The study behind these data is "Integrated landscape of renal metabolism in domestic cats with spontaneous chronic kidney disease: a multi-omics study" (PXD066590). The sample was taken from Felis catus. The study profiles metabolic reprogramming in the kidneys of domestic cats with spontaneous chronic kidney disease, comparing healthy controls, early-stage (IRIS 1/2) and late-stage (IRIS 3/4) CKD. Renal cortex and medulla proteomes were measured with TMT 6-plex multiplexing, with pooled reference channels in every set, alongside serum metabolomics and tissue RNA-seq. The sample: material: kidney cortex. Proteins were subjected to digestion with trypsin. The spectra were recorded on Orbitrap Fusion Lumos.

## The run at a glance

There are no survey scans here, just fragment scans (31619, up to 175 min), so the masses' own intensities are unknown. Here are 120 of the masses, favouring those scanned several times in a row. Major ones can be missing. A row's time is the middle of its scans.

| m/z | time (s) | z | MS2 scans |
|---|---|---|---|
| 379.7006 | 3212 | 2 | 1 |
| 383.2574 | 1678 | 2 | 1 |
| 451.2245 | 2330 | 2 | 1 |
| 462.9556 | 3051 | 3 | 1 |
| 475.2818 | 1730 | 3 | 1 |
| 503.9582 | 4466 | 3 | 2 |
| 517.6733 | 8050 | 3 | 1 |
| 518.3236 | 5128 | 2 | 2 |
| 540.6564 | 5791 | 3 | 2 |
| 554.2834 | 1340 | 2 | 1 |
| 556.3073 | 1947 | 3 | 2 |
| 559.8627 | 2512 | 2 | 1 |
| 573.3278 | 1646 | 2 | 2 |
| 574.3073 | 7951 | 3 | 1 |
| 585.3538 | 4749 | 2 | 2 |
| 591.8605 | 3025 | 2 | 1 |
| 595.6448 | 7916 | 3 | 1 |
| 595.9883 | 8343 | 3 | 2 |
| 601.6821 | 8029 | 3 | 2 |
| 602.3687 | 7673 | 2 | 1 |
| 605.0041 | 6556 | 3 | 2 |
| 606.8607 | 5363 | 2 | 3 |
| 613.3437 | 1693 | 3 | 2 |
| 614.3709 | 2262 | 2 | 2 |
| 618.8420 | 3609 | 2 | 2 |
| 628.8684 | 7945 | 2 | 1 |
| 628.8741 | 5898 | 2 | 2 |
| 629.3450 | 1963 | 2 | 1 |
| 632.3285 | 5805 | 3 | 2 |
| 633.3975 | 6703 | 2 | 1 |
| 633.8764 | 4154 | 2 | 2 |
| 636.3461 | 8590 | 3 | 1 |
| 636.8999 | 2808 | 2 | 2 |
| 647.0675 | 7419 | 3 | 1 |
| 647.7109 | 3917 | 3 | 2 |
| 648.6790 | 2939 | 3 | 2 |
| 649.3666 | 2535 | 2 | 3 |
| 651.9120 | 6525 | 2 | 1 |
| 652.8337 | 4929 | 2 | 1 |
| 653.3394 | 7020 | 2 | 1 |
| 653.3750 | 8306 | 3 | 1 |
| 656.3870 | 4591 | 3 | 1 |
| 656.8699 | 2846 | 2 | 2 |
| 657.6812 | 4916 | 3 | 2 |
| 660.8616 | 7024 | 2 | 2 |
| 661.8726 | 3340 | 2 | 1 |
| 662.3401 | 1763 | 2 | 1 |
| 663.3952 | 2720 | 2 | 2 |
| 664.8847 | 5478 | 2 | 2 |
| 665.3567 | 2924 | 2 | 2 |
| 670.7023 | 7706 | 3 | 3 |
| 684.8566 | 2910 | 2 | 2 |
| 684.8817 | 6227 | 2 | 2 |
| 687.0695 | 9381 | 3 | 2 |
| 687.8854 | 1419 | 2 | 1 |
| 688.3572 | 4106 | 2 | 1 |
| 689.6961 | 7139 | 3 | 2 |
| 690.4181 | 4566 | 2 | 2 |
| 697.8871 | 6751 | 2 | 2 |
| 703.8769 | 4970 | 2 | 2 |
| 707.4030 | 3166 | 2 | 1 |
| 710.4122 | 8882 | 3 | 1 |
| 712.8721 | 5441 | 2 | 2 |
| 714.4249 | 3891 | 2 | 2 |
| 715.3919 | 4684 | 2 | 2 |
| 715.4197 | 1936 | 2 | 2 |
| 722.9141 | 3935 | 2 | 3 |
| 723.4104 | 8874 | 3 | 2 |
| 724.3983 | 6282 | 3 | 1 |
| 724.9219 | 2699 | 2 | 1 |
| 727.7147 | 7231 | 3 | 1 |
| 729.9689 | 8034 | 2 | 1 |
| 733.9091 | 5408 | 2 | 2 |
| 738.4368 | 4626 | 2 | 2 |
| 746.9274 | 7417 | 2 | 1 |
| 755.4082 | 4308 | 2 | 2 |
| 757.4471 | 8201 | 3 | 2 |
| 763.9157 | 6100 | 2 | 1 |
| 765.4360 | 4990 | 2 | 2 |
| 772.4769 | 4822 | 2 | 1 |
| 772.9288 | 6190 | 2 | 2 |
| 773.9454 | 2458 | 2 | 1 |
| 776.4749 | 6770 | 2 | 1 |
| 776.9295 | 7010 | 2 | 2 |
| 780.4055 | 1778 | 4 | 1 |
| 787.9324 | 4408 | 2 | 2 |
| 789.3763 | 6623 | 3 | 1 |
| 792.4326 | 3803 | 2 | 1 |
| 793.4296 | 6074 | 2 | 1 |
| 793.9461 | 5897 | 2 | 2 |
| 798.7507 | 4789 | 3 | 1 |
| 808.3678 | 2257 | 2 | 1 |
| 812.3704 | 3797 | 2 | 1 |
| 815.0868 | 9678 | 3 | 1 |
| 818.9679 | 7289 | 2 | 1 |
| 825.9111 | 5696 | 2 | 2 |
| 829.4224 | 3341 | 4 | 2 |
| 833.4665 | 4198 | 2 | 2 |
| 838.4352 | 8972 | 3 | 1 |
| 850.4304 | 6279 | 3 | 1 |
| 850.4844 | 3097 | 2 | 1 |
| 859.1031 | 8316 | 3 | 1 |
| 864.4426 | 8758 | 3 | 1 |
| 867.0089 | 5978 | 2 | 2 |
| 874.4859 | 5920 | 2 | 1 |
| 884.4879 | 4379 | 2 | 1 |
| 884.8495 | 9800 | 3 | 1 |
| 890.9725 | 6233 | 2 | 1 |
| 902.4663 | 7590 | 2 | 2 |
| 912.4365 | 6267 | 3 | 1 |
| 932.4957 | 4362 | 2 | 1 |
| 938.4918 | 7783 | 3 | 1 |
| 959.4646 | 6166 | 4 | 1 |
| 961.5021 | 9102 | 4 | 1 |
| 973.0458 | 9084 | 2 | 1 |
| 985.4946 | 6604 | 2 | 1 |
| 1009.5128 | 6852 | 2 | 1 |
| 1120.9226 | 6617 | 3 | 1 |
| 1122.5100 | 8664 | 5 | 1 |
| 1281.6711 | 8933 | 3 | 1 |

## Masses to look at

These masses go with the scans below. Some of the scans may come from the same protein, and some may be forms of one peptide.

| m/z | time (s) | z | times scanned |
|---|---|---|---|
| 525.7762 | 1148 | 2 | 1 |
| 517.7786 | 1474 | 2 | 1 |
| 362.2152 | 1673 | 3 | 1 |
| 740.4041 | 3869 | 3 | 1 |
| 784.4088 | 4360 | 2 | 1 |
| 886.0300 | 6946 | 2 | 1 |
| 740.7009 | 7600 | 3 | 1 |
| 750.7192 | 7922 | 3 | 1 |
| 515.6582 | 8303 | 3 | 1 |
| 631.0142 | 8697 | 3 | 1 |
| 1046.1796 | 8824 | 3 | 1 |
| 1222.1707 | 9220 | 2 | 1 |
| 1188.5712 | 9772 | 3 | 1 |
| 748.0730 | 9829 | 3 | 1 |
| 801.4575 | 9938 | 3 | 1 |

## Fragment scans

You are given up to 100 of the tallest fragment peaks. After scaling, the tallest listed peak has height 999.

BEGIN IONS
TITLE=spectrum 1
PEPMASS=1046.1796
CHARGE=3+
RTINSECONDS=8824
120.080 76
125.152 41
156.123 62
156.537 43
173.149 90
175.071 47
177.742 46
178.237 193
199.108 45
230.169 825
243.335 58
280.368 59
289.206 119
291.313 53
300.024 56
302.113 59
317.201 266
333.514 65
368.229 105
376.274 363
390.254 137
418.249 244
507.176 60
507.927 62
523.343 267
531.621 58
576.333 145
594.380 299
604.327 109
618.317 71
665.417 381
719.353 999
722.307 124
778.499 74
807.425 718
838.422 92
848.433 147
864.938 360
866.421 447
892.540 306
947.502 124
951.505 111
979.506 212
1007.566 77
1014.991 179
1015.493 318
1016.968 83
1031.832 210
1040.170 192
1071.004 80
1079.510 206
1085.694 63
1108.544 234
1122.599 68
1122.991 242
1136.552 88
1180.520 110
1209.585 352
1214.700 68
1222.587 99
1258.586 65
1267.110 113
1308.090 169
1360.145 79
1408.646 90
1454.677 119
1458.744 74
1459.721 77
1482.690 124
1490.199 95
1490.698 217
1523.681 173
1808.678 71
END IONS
Putative peptide: [TMT6plex]-STWDFIEGGADDSFTRDDNIAAFK[TMT6plex]
Confidence in the match: near certain, 99%
Alternatives: none
Ion assignments: 120.080 [imm(F)], 230.169 [cleaved tag], 289.206 [a1+], 302.113 [internal-WD], 317.201 [b1+], 376.274 [y1+], 390.254 [a2+], 418.249 [b2+], 523.343 [y2+], 576.333 [a3+], 594.380 [y3+], 604.327 [b3+], 665.417 [y4+], 719.353 [b4+], 778.499 [y5+], 807.425 [y12++], 838.422 [a5+], 864.938 [y13++], 866.421 [b5+], 892.540 [y6+], 951.505 [a6+], 979.506 [b6+], 1007.566 [y7+], 1014.991 [y17++], 1015.493 [y17++ isotope], 1040.170 [precursor-H2O+++], 1071.004 [y18-NH3++], 1079.510 [y18++], 1108.544 [b7+], 1122.599 [y8+], 1122.991 [b18++], 1209.585 [y20++], 1222.587 [b9+], 1258.586 [y21-NH3++], 1267.110 [y21++], 1360.145 [y22++], 1408.646 [b11+], 1523.681 [b12+]

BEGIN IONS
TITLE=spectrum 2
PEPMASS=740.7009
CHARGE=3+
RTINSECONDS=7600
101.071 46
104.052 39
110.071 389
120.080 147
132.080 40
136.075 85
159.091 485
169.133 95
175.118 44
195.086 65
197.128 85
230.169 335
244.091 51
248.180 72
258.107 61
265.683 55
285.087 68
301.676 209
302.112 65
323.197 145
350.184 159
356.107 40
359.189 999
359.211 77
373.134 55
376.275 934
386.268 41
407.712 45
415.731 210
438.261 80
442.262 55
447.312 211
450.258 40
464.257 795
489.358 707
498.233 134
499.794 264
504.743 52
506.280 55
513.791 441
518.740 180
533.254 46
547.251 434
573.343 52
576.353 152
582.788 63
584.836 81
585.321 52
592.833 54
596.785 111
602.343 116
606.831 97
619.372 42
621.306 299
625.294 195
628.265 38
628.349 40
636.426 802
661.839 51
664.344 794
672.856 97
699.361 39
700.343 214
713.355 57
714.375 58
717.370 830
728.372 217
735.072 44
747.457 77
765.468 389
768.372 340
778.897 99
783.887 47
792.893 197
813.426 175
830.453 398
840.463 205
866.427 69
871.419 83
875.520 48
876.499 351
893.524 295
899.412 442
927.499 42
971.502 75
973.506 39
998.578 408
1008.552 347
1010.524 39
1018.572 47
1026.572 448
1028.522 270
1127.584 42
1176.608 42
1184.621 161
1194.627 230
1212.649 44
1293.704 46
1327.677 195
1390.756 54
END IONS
Putative peptide: [TMT6plex]-EFN[Deamidated]FMHGVGMTYEAK[TMT6plex]
Confidence in the match: near certain, 99%
Alternatives: none
Ion assignments: 104.052 [imm(M)], 110.071 [imm(H)], 120.080 [imm(F)], 136.075 [imm(Y)], 230.169 [cleaved tag], 359.211 [b1+], 376.275 [y1+], 447.312 [y2+], 506.280 [b2+], 518.740 [b6++], 547.251 [b7++], 576.353 [y3+], 596.785 [b8++], 621.306 [b3+], 625.294 [b9++], 768.372 [b4+], 840.463 [y5+], 871.419 [a5+], 899.412 [b5+], 971.502 [y6+], 1028.522 [y7+], 1127.584 [y8+], 1184.621 [y9+]

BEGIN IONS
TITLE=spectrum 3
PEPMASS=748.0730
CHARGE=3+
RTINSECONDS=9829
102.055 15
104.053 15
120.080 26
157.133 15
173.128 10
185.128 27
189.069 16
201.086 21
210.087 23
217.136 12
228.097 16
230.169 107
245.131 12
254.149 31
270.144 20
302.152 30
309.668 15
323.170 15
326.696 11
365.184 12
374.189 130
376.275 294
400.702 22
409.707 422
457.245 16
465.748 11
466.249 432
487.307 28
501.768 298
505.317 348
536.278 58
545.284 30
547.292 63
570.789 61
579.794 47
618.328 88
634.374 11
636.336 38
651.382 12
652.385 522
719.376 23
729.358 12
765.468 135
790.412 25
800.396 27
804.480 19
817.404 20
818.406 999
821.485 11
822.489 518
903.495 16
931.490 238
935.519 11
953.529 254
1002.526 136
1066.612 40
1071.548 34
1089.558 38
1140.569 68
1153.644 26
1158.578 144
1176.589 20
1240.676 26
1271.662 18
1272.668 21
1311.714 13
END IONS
Putative peptide: [TMT6plex]-STEAEALASSLMGLFEK[TMT6plex]
Confidence in the match: near certain, 99%
Alternatives: none
Ion assignments: 102.055 [imm(E)], 104.053 [imm(M)], 120.080 [imm(F)], 157.133 [internal-AL-CO], 185.128 [internal-AL], 189.069 [internal-MG], 201.086 [internal-EA], 217.136 [internal-LM-CO], 230.169 [cleaved tag], 245.131 [internal-LM], 302.152 [internal-LMG], 326.696 [y3++], 376.275 [y1+], 487.307 [y2-H2O+], 505.317 [y2+], 547.292 [b3+], 618.328 [b4+], 634.374 [y3-H2O+], 652.385 [y3+], 729.358 [b5-H2O+], 765.468 [y4+], 790.412 [a6+], 800.396 [b6-H2O+], 804.480 [y5-H2O+], 818.406 [b6+], 822.489 [y5+], 903.495 [a7+], 931.490 [b7+], 935.519 [y6-H2O+], 953.529 [y6+], 1002.526 [b8+], 1066.612 [y7+], 1071.548 [b9-H2O+], 1089.558 [b9+], 1153.644 [y8+], 1158.578 [b10-H2O+], 1176.589 [b10+], 1240.676 [y9+], 1271.662 [b11-H2O+], 1272.668 [b11-H2O+ isotope], 1311.714 [y10+]

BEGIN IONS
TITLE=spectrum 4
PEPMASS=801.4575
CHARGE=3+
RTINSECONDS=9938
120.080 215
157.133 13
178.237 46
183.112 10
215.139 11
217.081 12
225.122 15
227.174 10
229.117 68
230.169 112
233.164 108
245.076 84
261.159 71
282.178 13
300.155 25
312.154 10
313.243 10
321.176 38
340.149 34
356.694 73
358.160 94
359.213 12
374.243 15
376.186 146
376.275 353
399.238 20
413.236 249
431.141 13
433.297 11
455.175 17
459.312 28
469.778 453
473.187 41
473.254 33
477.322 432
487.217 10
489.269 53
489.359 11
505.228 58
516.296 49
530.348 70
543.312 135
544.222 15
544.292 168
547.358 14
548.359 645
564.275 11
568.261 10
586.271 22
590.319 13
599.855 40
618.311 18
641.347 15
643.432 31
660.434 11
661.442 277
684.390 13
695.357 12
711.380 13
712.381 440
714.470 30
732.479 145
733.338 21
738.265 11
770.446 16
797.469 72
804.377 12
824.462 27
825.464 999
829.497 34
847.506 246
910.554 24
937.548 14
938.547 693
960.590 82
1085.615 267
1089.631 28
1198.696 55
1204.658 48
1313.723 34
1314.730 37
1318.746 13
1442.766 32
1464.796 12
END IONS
Putative peptide: [TMT6plex]-ENAPAIIFIDEIDAIATK[TMT6plex]
Confidence in the match: near certain, 99%
Alternatives: none
Ion assignments: 120.080 [imm(F)], 217.081 [internal-DE-CO], 227.174 [internal-II], 229.117 [internal-ID], 230.169 [cleaved tag], 233.164 [internal-IF-CO], 245.076 [internal-DE], 261.159 [internal-IF], 282.178 [internal-PAI], 300.155 [internal-IDA], 340.149 [internal-IDE-H2O], 358.160 [internal-IDE], 359.213 [b1+], 374.243 [internal-IIF], 376.186 [internal-FID], 376.275 [y1+], 413.236 [internal-IDAI], 459.312 [y2-H2O+], 473.187 [internal-DEID], 473.254 [b2+], 477.322 [y2+], 489.269 [internal-IFID], 505.228 [internal-FIDE], 516.296 [a3+], 530.348 [y3-H2O+], 544.292 [b3+], 548.359 [y3+], 641.347 [b4+], 643.432 [y4-H2O+], 661.442 [y4+], 684.390 [a5+], 695.357 [b5-NH3+], 712.381 [b5+], 714.470 [y5-H2O+], 732.479 [y5+], 797.469 [a6+], 825.464 [b6+], 829.497 [y6-H2O+], 847.506 [y6+], 910.554 [a7+], 938.547 [b7+], 960.590 [y7+], 1085.615 [b8+], 1089.631 [y8+], 1198.696 [b9+], 1204.658 [y9+], 1313.723 [b10+], 1314.730 [b10+ isotope], 1442.766 [b11+]

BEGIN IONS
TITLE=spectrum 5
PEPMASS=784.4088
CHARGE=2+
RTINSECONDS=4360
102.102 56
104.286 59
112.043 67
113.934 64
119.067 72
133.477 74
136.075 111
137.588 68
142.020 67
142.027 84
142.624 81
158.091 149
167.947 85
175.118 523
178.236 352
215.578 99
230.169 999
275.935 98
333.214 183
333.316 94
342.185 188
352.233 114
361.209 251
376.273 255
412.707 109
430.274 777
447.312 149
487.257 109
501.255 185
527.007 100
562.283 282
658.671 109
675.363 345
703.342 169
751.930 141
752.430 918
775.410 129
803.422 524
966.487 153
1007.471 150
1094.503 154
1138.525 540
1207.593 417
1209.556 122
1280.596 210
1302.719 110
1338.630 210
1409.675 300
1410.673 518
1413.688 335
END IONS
Putative peptide: [TMT6plex]-MGSGIQYGDAALR
Confidence in the match: near certain, 99%
Alternatives: none
Ion assignments: 136.075 [imm(Y)], 158.091 [y1-NH3+], 175.118 [y1+], 230.169 [cleaved tag], 333.214 [a1+], 361.209 [b1+], 430.274 [y4+], 487.257 [b3-H2O+], 562.283 [b4+], 675.363 [b5+], 775.410 [precursor-H2O++], 803.422 [b6+], 966.487 [b7+], 1138.525 [b9+], 1207.593 [y12+], 1209.556 [b10+], 1280.596 [b11+]

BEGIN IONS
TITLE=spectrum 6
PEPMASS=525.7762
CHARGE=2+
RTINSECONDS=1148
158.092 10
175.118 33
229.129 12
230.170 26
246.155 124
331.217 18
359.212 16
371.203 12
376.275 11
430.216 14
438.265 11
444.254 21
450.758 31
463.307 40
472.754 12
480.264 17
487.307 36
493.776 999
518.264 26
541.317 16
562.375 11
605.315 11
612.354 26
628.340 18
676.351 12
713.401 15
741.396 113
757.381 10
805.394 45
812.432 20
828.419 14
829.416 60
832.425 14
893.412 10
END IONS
Putative peptide: [TMT6plex]-EM[Oxidation]VAEAR
Confidence in the match: near certain, 99%
Alternatives: none
Ion assignments: 158.092 [y1-NH3+], 175.118 [y1+], 229.129 [y2-NH3+], 230.170 [cleaved tag], 246.155 [y2+], 331.217 [a1+], 359.212 [b1+], 493.776 [precursor-CH4SO++], 541.317 [b3-CH4SO+], 605.315 [b3+], 612.354 [b4-CH4SO+], 628.340 [y6-CH4SO+], 676.351 [b4+], 741.396 [b5-CH4SO+], 805.394 [b5+], 812.432 [b6-CH4SO+]

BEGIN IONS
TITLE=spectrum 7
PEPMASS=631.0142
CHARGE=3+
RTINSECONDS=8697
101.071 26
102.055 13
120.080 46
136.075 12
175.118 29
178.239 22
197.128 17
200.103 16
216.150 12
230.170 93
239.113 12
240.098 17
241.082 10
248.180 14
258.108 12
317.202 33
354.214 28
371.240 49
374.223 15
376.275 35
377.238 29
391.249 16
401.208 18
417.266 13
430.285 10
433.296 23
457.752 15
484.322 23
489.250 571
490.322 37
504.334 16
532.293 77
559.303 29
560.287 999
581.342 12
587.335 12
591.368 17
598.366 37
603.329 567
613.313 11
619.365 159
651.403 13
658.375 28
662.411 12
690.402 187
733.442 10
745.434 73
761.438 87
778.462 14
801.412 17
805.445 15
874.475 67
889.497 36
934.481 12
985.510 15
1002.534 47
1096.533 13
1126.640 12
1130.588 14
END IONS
Putative peptide: [TMT6plex]-FLEAAQQEFNLPVR
Confidence in the match: near certain, 99%
Alternatives: none
Ion assignments: 101.071 [imm(Q)], 102.055 [imm(E)], 120.080 [imm(F)], 175.118 [y1+], 230.170 [cleaved tag], 354.214 [y3-NH3+], 371.240 [y3+], 377.238 [b1+], 484.322 [y4+], 490.322 [b2+], 581.342 [y5-NH3+], 591.368 [a3+], 598.366 [y5+], 619.365 [b3+], 662.411 [a4+], 690.402 [b4+], 733.442 [a5+], 745.434 [y6+], 761.438 [b5+], 874.475 [y7+], 889.497 [b6+], 985.510 [y8-NH3+], 1002.534 [y8+], 1130.588 [y9+]

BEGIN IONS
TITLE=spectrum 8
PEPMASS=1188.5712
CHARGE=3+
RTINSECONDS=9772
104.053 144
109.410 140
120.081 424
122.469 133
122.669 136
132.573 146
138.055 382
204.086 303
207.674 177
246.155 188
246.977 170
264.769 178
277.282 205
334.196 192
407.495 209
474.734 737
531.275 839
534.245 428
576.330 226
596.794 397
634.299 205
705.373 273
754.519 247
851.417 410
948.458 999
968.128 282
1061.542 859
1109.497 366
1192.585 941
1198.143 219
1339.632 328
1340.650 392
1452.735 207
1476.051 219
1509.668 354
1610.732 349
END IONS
Putative peptide: [TMT6plex]-FAQENELMFLETSALTGENVEEAFVQC[Carbamidomethyl]AR via the M+1 peak
Confidence in the match: likely, 65%
Alternatives: [TMT6plex]-FAQENELMFLETSALTGEN[Deamidated]VEEAFVQC[Carbamidomethyl]AR, long shot, 20%
The extra dalton could be deamidation or an isotope peak.
Ion assignments for the first candidate: 104.053 [imm(M)], 120.081 [imm(F)], 246.155 [y2+], 534.245 [y4+], 576.330 [b3+], 705.373 [b4+], 851.417 [y7+], 948.458 [b6+], 1061.542 [b7+], 1109.497 [y9+], 1192.585 [b8+], 1452.735 [b10+]

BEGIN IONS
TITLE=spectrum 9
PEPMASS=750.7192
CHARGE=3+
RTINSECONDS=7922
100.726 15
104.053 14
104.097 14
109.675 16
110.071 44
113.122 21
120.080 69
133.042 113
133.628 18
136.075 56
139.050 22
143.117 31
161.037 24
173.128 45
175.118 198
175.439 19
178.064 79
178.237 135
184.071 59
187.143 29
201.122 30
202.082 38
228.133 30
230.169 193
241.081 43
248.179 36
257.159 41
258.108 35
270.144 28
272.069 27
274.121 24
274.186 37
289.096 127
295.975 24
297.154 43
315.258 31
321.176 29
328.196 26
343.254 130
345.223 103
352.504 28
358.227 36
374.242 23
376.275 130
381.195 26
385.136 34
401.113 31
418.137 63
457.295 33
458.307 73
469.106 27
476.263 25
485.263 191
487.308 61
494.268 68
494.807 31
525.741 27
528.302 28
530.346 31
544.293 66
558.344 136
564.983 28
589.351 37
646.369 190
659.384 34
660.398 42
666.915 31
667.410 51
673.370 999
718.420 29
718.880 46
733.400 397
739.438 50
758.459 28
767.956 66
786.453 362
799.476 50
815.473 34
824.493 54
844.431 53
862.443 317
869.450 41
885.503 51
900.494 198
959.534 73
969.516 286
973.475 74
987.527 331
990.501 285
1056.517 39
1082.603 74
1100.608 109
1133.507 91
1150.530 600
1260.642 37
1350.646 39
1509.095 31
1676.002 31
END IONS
Putative peptide: [TMT6plex]-ISGADINSIC[Carbamidomethyl]QESGMLAVR
Confidence in the match: near certain, 99%
Alternatives: none
Ion assignments: 104.053 [imm(M)], 133.042 [imm(C(cam))], 173.128 [internal-SI-CO], 175.118 [y1+], 184.071 [internal-NS-H2O], 201.122 [internal-SI], 202.082 [internal-NS], 228.133 [internal-IN], 230.169 [cleaved tag], 257.159 [y2-NH3+], 258.108 [internal-QE], 274.121 [internal-IC[Carbamidomethyl]], 274.186 [y2+], 289.096 [internal-C[Carbamidomethyl]Q], 315.258 [a1+], 328.196 [y3-NH3+], 343.254 [b1+], 345.223 [y3+], 418.137 [internal-C[Carbamidomethyl]QE], 458.307 [y4+], 487.308 [b3+], 530.346 [a4+], 558.344 [b4+], 589.351 [y5+], 646.369 [y6+], 673.370 [b5+], 733.400 [y7+], 758.459 [a6+], 786.453 [b6+], 844.431 [y8-H2O+], 862.443 [y8+], 900.494 [b7+], 959.534 [a8+], 969.516 [b8-H2O+], 973.475 [y9-NH3+], 987.527 [b8+], 990.501 [y9+], 1082.603 [b9-H2O+], 1100.608 [b9+], 1133.507 [y10-NH3+], 1150.530 [y10+], 1260.642 [b10+], 1350.646 [y12+]

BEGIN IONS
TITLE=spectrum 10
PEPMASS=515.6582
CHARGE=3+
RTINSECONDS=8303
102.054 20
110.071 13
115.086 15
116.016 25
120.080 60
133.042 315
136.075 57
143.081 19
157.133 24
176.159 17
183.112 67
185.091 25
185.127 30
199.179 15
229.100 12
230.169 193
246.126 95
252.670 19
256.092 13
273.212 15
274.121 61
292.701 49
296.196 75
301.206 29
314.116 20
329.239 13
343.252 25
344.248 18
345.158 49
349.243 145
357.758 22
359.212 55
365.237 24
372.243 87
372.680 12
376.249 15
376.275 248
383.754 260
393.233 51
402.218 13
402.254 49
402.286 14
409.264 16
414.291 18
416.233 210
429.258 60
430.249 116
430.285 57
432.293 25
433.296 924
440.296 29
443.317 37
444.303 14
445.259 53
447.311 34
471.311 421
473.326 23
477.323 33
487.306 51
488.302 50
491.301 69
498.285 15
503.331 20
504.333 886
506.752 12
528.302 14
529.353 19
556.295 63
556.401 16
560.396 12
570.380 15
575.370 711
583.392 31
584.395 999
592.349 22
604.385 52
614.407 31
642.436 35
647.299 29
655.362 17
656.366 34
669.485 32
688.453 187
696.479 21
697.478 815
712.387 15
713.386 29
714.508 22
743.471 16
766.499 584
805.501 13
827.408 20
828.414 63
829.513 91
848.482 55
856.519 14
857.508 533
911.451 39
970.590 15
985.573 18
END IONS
Putative peptide: [TMT6plex]-AAVLLC[Carbamidomethyl]LAAGK[TMT6plex]
Confidence in the match: near certain, 99%
Alternatives: none
Ion assignments: 115.086 [internal-AA-CO], 133.042 [imm(C(cam))], 143.081 [internal-AA], 157.133 [internal-LA-CO], 185.127 [internal-LA], 230.169 [cleaved tag], 246.126 [internal-LC[Carbamidomethyl]-CO], 252.670 [y3++], 273.212 [a1+], 274.121 [internal-LC[Carbamidomethyl]], 301.206 [b1+], 344.248 [a2+], 345.158 [internal-C[Carbamidomethyl]LA], 372.243 [b2+], 376.275 [y1+], 416.233 [y6-NH3++], 433.296 [y2+], 443.317 [a3+], 471.311 [b3+], 487.306 [y3-NH3+], 504.333 [y3+], 556.401 [a4+], 575.370 [y4+], 584.395 [b4+], 669.485 [a5+], 688.453 [y5+], 697.478 [b5+], 829.513 [a6+], 848.482 [y6+], 857.508 [b6+], 970.590 [b7+]

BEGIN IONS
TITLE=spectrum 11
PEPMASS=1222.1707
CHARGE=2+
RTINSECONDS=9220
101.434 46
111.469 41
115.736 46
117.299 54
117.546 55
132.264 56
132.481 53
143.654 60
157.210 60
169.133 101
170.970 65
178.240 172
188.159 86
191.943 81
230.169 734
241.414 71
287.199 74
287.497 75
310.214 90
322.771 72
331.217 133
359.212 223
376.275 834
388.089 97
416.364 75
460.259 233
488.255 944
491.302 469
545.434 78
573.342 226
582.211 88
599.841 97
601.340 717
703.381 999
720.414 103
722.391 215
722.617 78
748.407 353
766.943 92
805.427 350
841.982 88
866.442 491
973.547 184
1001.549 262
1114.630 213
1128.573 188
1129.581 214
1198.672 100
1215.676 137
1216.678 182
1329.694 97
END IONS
Putative peptide: not identified

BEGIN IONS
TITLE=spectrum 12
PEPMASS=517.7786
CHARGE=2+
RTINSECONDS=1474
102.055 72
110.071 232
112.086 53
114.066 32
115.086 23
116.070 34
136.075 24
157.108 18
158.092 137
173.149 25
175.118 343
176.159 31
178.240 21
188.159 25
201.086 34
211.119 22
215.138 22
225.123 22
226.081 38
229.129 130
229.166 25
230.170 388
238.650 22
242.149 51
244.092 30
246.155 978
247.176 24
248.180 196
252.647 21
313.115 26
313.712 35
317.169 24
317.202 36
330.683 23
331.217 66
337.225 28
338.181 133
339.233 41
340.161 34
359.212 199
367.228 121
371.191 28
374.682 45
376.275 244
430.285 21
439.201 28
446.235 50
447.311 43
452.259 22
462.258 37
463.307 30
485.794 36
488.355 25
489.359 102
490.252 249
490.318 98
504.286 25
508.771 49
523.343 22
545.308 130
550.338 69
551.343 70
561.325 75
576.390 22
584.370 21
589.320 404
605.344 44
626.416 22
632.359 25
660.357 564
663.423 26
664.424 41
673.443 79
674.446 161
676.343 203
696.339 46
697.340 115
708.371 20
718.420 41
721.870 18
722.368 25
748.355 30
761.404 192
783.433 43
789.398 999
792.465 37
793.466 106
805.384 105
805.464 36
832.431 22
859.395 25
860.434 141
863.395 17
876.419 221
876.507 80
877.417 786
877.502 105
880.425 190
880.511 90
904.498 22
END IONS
Compared with scan 6, the neutral mass is about 16.00 Da lighter. Shared peaks include that scan's b1+, y1+ and y2+. Moved by the same mass: scan 6's b3+ to 589.320, b4+ to 660.357, b5+ to 789.398.
Putative peptide: [TMT6plex]-EMVAEAR
Confidence in the match: near certain, 99%
Alternatives: none
Ion assignments: 102.055 [imm(E)], 112.086 [imm(R-NH3)], 157.108 [y1-H2O+], 158.092 [y1-NH3+], 175.118 [y1+], 201.086 [internal-AE], 229.129 [y2-NH3+], 230.170 [cleaved tag], 246.155 [y2+], 331.217 [a1+], 359.212 [b1+], 371.191 [internal-VAEA], 446.235 [y4+], 462.258 [a2+], 490.252 [b2+], 508.771 [precursor-H2O++], 545.308 [y5+], 561.325 [a3+], 589.320 [b3+], 632.359 [a4+], 660.357 [b4+], 676.343 [y6+], 761.404 [a5+], 789.398 [b5+], 860.434 [b6+]

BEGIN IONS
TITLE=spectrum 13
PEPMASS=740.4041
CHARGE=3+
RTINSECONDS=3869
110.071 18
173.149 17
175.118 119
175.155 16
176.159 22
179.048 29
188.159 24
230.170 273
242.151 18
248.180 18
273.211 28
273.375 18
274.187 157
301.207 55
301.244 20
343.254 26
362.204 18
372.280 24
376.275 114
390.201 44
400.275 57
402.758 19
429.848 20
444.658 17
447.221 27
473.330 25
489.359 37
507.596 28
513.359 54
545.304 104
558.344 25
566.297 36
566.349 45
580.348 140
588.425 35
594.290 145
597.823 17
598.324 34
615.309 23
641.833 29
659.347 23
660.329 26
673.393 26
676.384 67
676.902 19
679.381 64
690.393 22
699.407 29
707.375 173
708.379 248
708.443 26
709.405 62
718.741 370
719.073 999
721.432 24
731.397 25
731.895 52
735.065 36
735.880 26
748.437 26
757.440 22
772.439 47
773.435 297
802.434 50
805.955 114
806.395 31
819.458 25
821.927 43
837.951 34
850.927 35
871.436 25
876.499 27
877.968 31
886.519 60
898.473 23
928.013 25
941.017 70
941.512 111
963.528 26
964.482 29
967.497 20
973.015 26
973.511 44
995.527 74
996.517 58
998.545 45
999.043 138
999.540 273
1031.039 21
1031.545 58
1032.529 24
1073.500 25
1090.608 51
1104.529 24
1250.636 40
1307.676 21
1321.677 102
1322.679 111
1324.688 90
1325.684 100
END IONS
Putative peptide: [TMT6plex]-AVLC[Carbamidomethyl]EK[TMT6plex]PM[Oxidation]GVN[Deamidated]AAEVR
Confidence in the match: likely, 65%
Alternatives: something unlisted, long shot, 35%
Ion assignments: 175.118 [y1+], 230.170 [cleaved tag], 273.211 [a1+], 274.187 [y2+], 301.207 [b1+], 372.280 [a2+], 400.275 [b2+], 513.359 [b3+], 545.304 [y5+], 580.348 [b6++], 660.329 [y6+], 673.393 [b4+], 719.073 [precursor-CH4SO+++], 802.434 [b5+], 837.951 [b11++], 973.511 [b14++]

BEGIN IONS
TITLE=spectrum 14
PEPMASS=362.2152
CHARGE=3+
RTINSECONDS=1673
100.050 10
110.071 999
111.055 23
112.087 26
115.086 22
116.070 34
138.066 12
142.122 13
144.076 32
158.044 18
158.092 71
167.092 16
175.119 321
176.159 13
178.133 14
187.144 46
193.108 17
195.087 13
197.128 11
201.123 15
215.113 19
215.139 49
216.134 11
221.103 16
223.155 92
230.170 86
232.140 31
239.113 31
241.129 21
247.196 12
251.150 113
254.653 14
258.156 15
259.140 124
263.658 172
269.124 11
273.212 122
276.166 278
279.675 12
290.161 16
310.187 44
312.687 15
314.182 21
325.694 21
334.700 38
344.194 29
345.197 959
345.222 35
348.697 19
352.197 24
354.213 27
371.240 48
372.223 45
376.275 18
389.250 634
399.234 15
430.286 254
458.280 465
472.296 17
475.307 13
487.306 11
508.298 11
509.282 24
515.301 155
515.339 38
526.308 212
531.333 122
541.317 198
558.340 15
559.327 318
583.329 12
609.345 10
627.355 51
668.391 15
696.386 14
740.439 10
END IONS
Putative peptide: [TMT6plex]-DLTHLTR
Confidence in the match: near certain, 99%
Alternatives: none
Ion assignments: 110.071 [imm(H)], 112.087 [imm(R-NH3)], 158.092 [y1-NH3+], 175.119 [y1+], 187.144 [internal-LT-CO], 197.128 [internal-LT-H2O], 215.139 [internal-LT], 221.103 [internal-TH-H2O], 223.155 [internal-HL-CO], 230.170 [cleaved tag], 239.113 [internal-TH], 251.150 [internal-HL], 254.653 [y4-H2O++], 258.156 [y2-H2O+], 259.140 [y2-NH3+], 263.658 [y4++], 276.166 [y2+], 314.182 [y5++], 345.197 [b1+], 348.697 [b4++], 352.197 [internal-LTH], 371.240 [y3-H2O+], 372.223 [y3-NH3+], 389.250 [y3+], 430.286 [a2+], 458.280 [b2+], 508.298 [y4-H2O+], 509.282 [y4-NH3+], 526.308 [y4+], 531.333 [a3+], 541.317 [b3-H2O+], 559.327 [b3+], 609.345 [y5-H2O+], 627.355 [y5+], 668.391 [a4+], 696.386 [b4+], 740.439 [y6+]

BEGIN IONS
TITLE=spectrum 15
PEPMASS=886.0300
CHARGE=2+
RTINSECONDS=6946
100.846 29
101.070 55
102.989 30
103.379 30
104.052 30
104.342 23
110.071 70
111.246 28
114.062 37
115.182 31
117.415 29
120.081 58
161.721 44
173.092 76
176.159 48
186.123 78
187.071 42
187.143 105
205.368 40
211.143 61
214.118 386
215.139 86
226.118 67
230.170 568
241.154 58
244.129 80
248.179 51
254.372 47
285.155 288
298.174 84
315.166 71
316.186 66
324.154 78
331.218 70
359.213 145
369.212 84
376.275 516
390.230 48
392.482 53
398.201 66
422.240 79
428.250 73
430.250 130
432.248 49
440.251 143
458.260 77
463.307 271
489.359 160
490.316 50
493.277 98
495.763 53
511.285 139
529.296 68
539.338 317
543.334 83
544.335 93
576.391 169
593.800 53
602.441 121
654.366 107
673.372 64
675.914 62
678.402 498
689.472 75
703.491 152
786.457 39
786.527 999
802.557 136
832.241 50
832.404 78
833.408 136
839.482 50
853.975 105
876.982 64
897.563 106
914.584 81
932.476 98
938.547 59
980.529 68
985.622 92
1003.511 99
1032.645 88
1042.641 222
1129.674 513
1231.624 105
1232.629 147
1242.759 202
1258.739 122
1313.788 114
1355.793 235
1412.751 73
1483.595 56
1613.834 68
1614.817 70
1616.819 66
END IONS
Putative peptide: no peptide assigned

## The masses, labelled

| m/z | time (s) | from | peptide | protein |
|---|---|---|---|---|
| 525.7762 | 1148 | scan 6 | [TMT6plex]-EM[Oxidation]VAEAR | BAX |
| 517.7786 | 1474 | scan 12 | [TMT6plex]-EMVAEAR | BAX |
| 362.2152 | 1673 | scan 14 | [TMT6plex]-DLTHLTR | BAX |
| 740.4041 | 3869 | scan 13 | [TMT6plex]-AVLC[Carbamidomethyl]EK[TMT6plex]PM[Oxidation]GVN[Deamidated]AAEVR (uncertain) | BAX, if the peptide is right |
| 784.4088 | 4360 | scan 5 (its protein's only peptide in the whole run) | [TMT6plex]-MGSGIQYGDAALR | Ras-related protein Rab-4 (A0ABI7Y3U8) (rests on one peptide) |
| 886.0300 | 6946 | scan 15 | no label | - |
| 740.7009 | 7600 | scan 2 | [TMT6plex]-EFN[Deamidated]FMHGVGMTYEAK[TMT6plex] | BAX |
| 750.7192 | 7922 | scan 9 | [TMT6plex]-ISGADINSIC[Carbamidomethyl]QESGMLAVR | PSMC4 |
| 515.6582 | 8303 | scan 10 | [TMT6plex]-AAVLLC[Carbamidomethyl]LAAGK[TMT6plex] | BAX |
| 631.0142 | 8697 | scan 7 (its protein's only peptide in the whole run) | [TMT6plex]-FLEAAQQEFNLPVR | GMPPA (rests on one peptide) |
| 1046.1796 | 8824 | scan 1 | [TMT6plex]-STWDFIEGGADDSFTRDDNIAAFK[TMT6plex] | HAO2 |
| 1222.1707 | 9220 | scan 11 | no label | - |
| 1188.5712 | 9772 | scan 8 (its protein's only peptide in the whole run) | [TMT6plex]-FAQENELMFLETSALTGENVEEAFVQC[Carbamidomethyl]AR via the M+1 peak (uncertain) | Ras-related protein Rab-4 (A0ABI7Y3U8) (rests on one peptide) |
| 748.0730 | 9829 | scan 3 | [TMT6plex]-STEAEALASSLMGLFEK[TMT6plex] | GDI2 |
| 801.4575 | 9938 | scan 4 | [TMT6plex]-ENAPAIIFIDEIDAIATK[TMT6plex] | PSMC4 |

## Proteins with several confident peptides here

- Scans 2, 6, 10, 12 and 14: 4 peptides of Trans-1,2-dihydrobenzene-1,2-diol dehydrogenase (BAX, A0ABI7Y8B6). These scans cover residues 81-91, 108-114, 157-163 and 277-291 of its 335 residues. Scan 13 may belong here too.
- Scans 4 and 9: 2 peptides of AAA+ ATPase domain-containing protein (PSMC4, A0ABI8AID0). These scans cover residues 288-305 and 402-420 of its 450 residues.
- Scans 5 and 8: 2 peptides of Ras-related protein Rab-4 (A0ABI7Y3U8). These scans cover residues 380-408 and 424-436 of its 454 residues.